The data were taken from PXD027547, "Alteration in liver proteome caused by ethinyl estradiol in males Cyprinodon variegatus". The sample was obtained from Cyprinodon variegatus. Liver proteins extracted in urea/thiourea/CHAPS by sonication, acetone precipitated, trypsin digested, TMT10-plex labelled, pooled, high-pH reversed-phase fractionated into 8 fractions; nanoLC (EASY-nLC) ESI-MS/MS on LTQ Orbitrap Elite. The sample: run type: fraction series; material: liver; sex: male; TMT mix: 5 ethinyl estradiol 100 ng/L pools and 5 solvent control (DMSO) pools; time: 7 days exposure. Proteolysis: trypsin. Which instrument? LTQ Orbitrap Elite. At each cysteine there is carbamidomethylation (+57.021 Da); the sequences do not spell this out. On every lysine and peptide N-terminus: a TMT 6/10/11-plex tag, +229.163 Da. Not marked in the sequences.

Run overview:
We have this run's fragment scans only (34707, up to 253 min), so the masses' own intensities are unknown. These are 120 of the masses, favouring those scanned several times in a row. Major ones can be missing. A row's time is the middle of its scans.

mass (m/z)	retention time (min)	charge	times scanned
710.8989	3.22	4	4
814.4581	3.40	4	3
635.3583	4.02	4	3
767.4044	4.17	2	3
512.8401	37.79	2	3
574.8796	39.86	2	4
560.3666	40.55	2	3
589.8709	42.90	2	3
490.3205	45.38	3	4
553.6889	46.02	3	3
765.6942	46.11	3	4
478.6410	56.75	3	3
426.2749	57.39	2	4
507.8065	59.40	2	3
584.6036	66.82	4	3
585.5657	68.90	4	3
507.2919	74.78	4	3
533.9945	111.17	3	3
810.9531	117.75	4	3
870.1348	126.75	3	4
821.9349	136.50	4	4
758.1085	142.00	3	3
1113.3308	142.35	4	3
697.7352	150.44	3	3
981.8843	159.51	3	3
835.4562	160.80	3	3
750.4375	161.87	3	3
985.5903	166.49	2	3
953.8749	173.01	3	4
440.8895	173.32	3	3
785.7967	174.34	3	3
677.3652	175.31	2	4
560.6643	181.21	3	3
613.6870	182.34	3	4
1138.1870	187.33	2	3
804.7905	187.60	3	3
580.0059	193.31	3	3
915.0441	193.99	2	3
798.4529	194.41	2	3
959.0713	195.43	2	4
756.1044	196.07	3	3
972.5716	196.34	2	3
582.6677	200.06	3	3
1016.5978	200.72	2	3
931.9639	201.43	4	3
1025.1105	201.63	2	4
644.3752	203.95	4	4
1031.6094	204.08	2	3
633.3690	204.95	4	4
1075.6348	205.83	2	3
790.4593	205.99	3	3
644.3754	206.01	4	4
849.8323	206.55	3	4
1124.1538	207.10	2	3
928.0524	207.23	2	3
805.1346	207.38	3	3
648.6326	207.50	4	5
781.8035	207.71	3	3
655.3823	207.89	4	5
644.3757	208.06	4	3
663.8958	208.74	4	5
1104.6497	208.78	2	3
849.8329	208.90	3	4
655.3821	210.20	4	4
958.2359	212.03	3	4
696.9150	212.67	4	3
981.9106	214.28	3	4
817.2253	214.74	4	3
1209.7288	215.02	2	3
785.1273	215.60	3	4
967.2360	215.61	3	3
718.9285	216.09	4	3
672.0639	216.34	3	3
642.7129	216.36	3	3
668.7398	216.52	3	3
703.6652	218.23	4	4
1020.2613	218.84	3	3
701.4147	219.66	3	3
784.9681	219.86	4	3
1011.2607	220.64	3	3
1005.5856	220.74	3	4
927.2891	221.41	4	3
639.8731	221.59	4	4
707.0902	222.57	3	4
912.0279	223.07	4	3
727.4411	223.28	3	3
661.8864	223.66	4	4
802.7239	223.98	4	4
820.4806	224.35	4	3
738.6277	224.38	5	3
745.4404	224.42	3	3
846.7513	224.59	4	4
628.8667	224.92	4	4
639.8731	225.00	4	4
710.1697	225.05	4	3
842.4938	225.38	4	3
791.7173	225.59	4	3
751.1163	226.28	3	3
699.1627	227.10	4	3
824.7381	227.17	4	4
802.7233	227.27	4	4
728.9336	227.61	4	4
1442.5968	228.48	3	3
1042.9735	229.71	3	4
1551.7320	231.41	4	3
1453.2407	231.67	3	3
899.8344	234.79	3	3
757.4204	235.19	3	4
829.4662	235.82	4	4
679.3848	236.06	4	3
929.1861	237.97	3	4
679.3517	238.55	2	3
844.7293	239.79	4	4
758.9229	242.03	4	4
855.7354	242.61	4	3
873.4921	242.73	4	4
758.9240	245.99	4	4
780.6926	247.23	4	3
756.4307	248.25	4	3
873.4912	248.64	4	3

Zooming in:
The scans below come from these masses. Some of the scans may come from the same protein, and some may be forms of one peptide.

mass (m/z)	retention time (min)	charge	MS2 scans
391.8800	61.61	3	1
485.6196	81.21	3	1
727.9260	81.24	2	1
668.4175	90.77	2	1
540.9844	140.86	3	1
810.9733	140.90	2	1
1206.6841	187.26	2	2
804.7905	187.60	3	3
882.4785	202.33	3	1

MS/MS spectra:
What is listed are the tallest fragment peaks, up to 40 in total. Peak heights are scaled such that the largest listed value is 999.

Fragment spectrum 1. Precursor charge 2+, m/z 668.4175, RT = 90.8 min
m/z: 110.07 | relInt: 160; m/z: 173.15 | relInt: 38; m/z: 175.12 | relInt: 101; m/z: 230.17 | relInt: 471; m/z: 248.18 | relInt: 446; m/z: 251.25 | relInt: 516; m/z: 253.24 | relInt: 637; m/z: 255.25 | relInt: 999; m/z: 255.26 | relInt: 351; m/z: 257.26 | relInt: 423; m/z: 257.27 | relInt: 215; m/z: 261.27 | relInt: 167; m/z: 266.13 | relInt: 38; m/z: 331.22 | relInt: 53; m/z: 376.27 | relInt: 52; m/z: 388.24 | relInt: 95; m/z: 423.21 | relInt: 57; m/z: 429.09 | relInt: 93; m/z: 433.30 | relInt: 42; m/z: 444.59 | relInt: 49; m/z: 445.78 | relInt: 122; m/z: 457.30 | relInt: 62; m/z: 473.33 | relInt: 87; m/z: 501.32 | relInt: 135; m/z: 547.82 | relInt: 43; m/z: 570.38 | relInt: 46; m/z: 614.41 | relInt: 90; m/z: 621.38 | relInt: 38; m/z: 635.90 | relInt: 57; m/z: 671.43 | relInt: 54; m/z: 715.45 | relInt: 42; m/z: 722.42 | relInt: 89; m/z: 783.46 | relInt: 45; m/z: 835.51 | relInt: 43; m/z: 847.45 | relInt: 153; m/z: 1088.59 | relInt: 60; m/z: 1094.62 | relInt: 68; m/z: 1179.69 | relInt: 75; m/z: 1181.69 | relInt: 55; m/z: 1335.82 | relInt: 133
Marked peaks: 376.27 is y1 +K, 433.30 is y2 +G, 621.38 is y4 +ST, 722.42 is y5 +T, 835.51 is y6 +L, 331.22 is b1 +T, 388.24 is b2 +G, 501.32 is b3 +L, 614.41 is b4 +L, 715.45 is b5 +T, 473.33 is a3, 1335.82 is precursor, 230.17 is cleaved tag
Rank 1: TGLLTSTGK, probability 0.90
Source protein: Cytochrome P450 4V2 (A0A3Q2E6G6)

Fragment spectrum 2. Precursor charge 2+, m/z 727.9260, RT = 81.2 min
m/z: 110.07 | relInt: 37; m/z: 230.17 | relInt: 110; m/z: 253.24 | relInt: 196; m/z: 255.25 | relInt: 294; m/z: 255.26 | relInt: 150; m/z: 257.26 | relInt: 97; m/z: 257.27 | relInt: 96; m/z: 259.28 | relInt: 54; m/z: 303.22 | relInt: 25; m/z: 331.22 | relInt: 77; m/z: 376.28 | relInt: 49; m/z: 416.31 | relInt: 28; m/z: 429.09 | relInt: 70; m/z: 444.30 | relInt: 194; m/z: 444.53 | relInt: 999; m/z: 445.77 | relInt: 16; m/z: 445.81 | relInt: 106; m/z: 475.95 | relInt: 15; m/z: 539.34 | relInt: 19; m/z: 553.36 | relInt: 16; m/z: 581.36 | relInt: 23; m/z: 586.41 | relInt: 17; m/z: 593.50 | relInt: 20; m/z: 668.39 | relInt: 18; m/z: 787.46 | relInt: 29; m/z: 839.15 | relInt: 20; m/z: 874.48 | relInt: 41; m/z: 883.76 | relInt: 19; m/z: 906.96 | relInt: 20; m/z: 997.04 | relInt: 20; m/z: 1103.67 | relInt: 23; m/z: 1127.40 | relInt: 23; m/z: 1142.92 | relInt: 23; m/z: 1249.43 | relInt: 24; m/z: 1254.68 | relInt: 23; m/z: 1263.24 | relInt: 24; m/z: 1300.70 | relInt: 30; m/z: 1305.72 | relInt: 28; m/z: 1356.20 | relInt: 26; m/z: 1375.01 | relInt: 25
Marked peaks: 376.28 is y1 +K, 539.34 is y2 +Y, 787.46 is y4 +FT, 874.48 is y5 +S, 331.22 is b1 +T, 444.30 is b2 +L, 581.36 is b3 +H, 668.39 is b4 +S, 303.22 is a1, 416.31 is a2, 553.36 is a3, 110.07 is imm(H), 230.17 is cleaved tag
Rank 1: TLHSFTYK, probability 0.99
Source protein: Cytochrome P450 4V2 (A0A3Q2E6G6)

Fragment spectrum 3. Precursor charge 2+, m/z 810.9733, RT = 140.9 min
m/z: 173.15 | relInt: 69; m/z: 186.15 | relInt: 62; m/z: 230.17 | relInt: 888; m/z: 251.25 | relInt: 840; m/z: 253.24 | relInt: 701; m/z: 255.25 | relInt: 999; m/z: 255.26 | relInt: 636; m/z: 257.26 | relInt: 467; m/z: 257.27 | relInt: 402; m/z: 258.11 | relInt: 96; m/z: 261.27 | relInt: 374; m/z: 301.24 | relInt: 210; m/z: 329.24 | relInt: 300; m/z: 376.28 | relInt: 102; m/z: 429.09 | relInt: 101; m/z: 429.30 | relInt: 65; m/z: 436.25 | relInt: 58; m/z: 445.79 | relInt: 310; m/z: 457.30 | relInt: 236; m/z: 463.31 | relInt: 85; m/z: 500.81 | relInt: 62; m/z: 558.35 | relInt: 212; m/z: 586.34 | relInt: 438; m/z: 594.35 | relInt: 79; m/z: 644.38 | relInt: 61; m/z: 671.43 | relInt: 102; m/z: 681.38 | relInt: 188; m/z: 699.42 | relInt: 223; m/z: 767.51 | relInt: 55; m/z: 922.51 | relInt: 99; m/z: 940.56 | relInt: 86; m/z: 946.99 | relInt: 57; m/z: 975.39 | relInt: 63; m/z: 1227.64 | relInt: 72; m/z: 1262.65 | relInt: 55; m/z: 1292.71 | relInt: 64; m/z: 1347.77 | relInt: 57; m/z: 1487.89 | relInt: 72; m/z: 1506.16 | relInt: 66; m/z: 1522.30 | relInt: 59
Marked peaks: 376.28 is y1 +K, 463.31 is y2 +S, 594.35 is y3 +M, 681.38 is y4 +S, 922.51 is y6 +LQ, 1292.71 is y9 +QEI, 329.24 is b1 +V, 457.30 is b2 +Q, 586.34 is b3 +E, 699.42 is b4 +I, 940.56 is b6 +LQ, 301.24 is a1, 429.30 is a2, 558.35 is a3, 671.43 is a4, 230.17 is cleaved tag
Rank 1: VQEILQSMSK, probability 0.99
Source protein: 5'-nucleotidase (A0A3Q2D611)

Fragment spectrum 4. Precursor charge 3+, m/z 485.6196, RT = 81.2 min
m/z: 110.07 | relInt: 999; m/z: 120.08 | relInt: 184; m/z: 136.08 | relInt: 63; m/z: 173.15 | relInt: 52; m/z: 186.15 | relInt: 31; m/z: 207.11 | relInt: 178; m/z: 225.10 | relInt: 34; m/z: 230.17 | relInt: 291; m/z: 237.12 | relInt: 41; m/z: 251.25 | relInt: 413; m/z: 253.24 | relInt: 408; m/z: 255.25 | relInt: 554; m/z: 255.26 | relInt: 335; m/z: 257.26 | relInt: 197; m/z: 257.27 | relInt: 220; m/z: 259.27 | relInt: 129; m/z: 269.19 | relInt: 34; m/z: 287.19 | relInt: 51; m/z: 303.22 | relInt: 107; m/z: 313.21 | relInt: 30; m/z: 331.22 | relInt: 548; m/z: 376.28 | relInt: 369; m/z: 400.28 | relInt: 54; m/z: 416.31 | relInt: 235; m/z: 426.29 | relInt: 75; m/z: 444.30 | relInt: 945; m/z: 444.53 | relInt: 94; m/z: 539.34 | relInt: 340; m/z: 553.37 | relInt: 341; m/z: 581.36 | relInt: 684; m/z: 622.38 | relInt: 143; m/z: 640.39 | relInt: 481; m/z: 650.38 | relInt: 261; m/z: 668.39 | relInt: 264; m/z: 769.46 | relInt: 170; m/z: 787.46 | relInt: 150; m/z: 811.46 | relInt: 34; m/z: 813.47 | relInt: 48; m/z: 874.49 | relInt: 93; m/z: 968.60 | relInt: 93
Same neutral mass as scan 2, in a different charge state and at about the same time. The peaks in common include scan 2's b1, b2, b3, b4, y1, y2, y4 and y5.
Marked peaks: 376.28 is y1 +K, 539.34 is y2 +Y, 640.39 is y3 +T, 787.46 is y4 +F, 874.49 is y5 +S, 331.22 is b1 +T, 444.30 is b2 +L, 581.36 is b3 +H, 668.39 is b4 +S, 622.38 is y3-H2O, 426.29 is b2-H2O, 650.38 is b4-H2O, 303.22 is a1, 416.31 is a2, 553.37 is a3, 225.10 is internal-HS, 110.07 is imm(H), 120.08 is imm(F), 136.08 is imm(Y), 230.17 is cleaved tag
Rank 1: TLHSFTYK, probability 0.99
Source protein: Cytochrome P450 4V2 (A0A3Q2E6G6)

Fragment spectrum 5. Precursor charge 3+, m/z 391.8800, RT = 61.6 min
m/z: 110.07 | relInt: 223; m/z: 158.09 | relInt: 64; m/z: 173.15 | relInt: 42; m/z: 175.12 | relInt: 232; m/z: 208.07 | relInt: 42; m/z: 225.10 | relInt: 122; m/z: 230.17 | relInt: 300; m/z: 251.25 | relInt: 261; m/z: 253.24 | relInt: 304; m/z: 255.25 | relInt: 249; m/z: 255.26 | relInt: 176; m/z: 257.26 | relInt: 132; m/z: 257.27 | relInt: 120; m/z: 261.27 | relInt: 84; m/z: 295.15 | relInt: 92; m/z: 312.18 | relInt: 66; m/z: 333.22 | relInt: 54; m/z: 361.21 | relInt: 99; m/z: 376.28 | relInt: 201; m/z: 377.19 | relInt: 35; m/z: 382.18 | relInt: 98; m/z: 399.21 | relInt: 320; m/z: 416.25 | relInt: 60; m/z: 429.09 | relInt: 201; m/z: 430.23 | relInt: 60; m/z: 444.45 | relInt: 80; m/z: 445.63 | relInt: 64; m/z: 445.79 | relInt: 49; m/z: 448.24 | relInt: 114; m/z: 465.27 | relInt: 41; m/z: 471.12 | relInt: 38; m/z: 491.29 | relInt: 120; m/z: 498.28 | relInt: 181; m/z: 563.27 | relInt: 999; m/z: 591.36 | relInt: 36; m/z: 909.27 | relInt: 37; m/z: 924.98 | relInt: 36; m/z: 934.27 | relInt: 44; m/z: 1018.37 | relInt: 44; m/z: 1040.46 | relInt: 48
Marked peaks: 175.12 is y1 +R, 312.18 is y2 +H, 399.21 is y3 +S, 498.28 is y4 +V, 361.21 is b1 +M, 448.24 is b2 +S, 563.27 is b3 +D, 158.09 is y1-NH3, 295.15 is y2-NH3, 382.18 is y3-NH3, 430.23 is b2-H2O, 333.22 is a1, 225.10 is internal-SH, 110.07 is imm(H), 230.17 is cleaved tag
Rank 1: MSDIVSHR, probability 0.99
Source protein: a variant or close relative of Cytochrome P450 4V2 (A0A3Q2E6G6)

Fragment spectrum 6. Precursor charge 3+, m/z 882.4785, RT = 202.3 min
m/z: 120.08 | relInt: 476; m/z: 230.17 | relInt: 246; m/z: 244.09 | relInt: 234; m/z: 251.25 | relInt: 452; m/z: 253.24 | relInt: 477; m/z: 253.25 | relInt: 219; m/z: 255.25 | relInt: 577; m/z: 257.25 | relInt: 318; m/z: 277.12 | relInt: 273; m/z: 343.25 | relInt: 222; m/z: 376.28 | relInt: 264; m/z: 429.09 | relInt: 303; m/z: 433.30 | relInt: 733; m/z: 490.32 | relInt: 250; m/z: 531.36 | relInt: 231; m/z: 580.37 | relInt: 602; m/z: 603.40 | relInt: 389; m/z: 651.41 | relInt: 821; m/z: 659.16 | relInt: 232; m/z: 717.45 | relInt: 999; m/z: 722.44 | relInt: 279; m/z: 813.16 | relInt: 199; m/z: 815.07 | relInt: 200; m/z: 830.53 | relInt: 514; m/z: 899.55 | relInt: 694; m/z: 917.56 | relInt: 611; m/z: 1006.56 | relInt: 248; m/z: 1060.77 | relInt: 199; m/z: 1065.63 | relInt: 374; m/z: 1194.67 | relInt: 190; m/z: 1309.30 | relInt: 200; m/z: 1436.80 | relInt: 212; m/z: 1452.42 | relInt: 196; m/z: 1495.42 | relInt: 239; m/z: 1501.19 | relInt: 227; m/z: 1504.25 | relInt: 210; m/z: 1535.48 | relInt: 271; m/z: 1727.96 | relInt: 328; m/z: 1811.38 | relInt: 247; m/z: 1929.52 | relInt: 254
Marked peaks: 376.28 is y1 +K, 433.30 is y2 +G, 580.37 is y3 +F, 651.41 is y4 +A, 722.44 is y5 +A, 343.25 is b1 +L, 490.32 is b2 +F, 603.40 is b3 +I, 717.45 is b5 +GG, 830.53 is b6 +L, 917.56 is b7 +S, 899.55 is b7-H2O, 244.09 is internal-NE, 277.12 is internal-FE, 120.08 is imm(F), 230.17 is cleaved tag
Rank 1: LFIGGLSFETNEDSLAAAFGK, probability 0.99
Source protein: Cold inducible RNA binding protein a (A0A3Q2DRW2)

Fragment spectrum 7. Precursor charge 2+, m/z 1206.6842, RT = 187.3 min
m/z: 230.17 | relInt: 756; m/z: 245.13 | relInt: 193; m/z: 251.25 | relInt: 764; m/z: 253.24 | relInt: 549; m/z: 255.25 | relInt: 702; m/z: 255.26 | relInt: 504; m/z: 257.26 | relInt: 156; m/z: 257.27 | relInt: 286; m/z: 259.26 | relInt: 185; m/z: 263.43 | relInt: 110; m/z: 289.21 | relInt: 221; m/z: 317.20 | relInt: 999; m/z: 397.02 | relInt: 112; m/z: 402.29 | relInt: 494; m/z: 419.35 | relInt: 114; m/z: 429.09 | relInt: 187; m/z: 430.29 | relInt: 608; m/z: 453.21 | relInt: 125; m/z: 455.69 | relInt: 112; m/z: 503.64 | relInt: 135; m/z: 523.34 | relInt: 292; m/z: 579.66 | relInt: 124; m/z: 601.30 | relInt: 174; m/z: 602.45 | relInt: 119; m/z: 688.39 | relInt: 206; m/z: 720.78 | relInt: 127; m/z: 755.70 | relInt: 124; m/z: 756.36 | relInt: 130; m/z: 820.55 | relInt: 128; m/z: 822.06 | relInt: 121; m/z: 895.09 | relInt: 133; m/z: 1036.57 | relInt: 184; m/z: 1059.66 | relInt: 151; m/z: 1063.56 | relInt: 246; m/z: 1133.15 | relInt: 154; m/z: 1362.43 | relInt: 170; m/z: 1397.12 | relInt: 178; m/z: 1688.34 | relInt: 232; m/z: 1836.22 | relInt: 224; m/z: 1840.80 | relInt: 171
Marked peaks: 523.34 is y2 +FK, 820.55 is y5 +ALL, 317.20 is b1 +S, 430.29 is b2 +I, 1063.56 is b9, 289.21 is a1, 402.29 is a2, 601.30 is internal-PFIGDA, 230.17 is cleaved tag
Rank 1: SIPGTGSAYPFIGDALLFK, probability 0.90
Source protein: Cytochrome P450 4V2 (A0A3Q2E6G6)

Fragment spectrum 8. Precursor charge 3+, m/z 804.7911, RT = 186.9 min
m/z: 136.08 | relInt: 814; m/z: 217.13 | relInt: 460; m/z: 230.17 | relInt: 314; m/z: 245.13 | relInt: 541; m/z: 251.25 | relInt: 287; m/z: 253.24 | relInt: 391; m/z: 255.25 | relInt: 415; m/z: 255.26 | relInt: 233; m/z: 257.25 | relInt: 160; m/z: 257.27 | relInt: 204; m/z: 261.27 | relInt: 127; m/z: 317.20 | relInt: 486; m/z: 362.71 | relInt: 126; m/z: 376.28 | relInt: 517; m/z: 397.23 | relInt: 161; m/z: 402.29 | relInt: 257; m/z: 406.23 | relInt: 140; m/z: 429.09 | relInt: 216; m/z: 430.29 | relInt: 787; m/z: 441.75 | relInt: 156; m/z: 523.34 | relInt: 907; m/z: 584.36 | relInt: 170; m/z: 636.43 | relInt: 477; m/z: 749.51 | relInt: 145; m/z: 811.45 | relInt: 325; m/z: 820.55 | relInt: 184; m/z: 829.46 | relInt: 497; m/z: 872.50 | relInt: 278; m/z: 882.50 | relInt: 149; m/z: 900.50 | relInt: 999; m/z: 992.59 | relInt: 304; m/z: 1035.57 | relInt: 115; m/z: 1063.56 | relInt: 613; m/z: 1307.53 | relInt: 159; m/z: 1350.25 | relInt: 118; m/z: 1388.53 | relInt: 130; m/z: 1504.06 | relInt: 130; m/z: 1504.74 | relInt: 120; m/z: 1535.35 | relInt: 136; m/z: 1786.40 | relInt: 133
The same neutral mass as scan 7, in a different charge state and at about the same time. The peaks in common include that scan's b1, b2, b9, y2 and y5.
Marked peaks: 376.28 is y1 +K, 523.34 is y2 +F, 636.43 is y3 +L, 749.51 is y4 +L, 820.55 is y5 +A, 992.59 is y7 +GD, 317.20 is b1 +S, 430.29 is b2 +I, 584.36 is b4 +PG, 829.46 is b7 +TGS, 900.50 is b8 +A, 1063.56 is b9 +Y, 811.45 is b7-H2O, 402.29 is a2, 872.50 is a8, 1035.57 is a9, 217.13 is internal-PF-CO, 245.13 is internal-PF, 136.08 is imm(Y), 230.17 is cleaved tag
Rank 1: SIPGTGSAYPFIGDALLFK, probability 0.99
Source protein: Cytochrome P450 4V2 (A0A3Q2E6G6)

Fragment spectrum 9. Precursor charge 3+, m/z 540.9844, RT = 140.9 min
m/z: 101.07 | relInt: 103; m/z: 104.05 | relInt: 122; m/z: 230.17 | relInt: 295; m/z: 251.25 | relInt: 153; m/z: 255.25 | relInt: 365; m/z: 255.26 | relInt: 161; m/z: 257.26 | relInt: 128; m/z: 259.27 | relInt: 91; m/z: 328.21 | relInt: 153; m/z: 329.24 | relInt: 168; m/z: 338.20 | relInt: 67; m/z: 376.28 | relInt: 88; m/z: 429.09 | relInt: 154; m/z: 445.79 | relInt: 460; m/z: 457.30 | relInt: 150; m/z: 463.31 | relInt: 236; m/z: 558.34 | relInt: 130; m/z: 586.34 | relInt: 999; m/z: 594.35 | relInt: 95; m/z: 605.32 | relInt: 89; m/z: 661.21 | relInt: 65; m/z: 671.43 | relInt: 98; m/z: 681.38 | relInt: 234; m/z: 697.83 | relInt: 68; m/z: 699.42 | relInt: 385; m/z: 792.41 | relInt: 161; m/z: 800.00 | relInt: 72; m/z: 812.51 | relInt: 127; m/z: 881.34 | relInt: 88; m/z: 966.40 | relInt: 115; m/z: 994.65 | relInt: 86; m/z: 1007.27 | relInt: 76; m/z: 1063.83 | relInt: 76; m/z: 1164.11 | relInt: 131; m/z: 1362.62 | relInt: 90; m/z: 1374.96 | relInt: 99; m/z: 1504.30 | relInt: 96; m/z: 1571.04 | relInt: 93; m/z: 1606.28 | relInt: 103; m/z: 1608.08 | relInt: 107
Same neutral mass as scan 3, in a different charge state and at about the same time. Recurring here: that scan's b1, b2, b3, b4, y1, y2, y3 and y4.
Marked peaks: 376.28 is y1 +K, 463.31 is y2 +S, 594.35 is y3 +M, 681.38 is y4 +S, 329.24 is b1 +V, 457.30 is b2 +Q, 586.34 is b3 +E, 699.42 is b4 +I, 812.51 is b5 +L, 792.41 is y5-NH3, 558.34 is a3, 671.43 is a4, 101.07 is imm(Q), 104.05 is imm(M), 230.17 is cleaved tag
Rank 1: VQEILQSMSK, probability 0.99
Source protein: 5'-nucleotidase (A0A3Q2D611)

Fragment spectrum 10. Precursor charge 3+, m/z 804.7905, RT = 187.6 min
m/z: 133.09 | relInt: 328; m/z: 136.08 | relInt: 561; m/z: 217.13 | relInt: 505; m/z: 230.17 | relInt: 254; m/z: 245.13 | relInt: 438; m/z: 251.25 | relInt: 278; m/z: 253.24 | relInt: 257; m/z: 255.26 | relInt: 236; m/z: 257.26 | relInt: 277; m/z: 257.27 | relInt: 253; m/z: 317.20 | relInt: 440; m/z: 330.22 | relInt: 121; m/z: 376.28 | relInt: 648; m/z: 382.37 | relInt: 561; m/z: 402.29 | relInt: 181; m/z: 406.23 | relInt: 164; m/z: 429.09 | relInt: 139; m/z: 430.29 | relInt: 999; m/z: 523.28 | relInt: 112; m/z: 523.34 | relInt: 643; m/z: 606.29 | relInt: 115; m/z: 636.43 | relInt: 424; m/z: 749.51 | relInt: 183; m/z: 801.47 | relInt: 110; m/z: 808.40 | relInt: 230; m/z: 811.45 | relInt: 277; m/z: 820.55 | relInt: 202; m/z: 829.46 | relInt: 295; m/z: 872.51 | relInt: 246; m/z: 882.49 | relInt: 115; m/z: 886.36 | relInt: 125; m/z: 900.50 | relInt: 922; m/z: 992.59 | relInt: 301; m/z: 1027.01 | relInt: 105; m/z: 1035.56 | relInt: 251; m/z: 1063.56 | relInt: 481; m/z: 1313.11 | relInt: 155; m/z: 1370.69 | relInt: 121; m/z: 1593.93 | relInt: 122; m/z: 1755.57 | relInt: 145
The same precursor as scan 8. Shared peaks include that scan's b8, b9, y1, y2, y3, y4, y5 and y7.
Marked peaks: 376.28 is y1 +K, 523.34 is y2 +F, 636.43 is y3 +L, 749.51 is y4 +L, 820.55 is y5 +A, 992.59 is y7 +GD, 317.20 is b1 +S, 430.29 is b2 +I, 829.46 is b7, 900.50 is b8 +A, 1063.56 is b9 +Y, 811.45 is b7-H2O, 882.49 is b8-H2O, 402.29 is a2, 801.47 is a7, 872.51 is a8, 1035.56 is a9, 217.13 is internal-PF-CO, 245.13 is internal-PF, 136.08 is imm(Y), 230.17 is cleaved tag
Rank 1: SIPGTGSAYPFIGDALLFK, probability 0.99
Source protein: Cytochrome P450 4V2 (A0A3Q2E6G6)

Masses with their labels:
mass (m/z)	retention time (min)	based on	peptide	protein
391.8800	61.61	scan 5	MSDIVSHR	a variant or close relative of Cytochrome P450 4V2 (A0A3Q2E6G6)
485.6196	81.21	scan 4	TLHSFTYK	Cytochrome P450 4V2 (A0A3Q2E6G6)
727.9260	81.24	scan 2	TLHSFTYK	Cytochrome P450 4V2 (A0A3Q2E6G6)
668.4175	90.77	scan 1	TGLLTSTGK	Cytochrome P450 4V2 (A0A3Q2E6G6)
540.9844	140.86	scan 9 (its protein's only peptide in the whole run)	VQEILQSMSK	5'-nucleotidase (A0A3Q2D611) (rests on one peptide)
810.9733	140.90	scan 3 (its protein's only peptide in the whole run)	VQEILQSMSK	5'-nucleotidase (A0A3Q2D611) (rests on one peptide)
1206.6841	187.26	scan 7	SIPGTGSAYPFIGDALLFK	Cytochrome P450 4V2 (A0A3Q2E6G6)
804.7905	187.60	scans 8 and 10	SIPGTGSAYPFIGDALLFK	Cytochrome P450 4V2 (A0A3Q2E6G6)
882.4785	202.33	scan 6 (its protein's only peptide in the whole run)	LFIGGLSFETNEDSLAAAFGK	Cold inducible RNA binding protein a (A0A3Q2DRW2) (rests on one peptide)

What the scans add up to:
- Scans 1, 2, 4, 5, 7, 8 and 10: 4 peptides of Cytochrome P450 4V2 (A0A3Q2E6G6) or of its close relatives.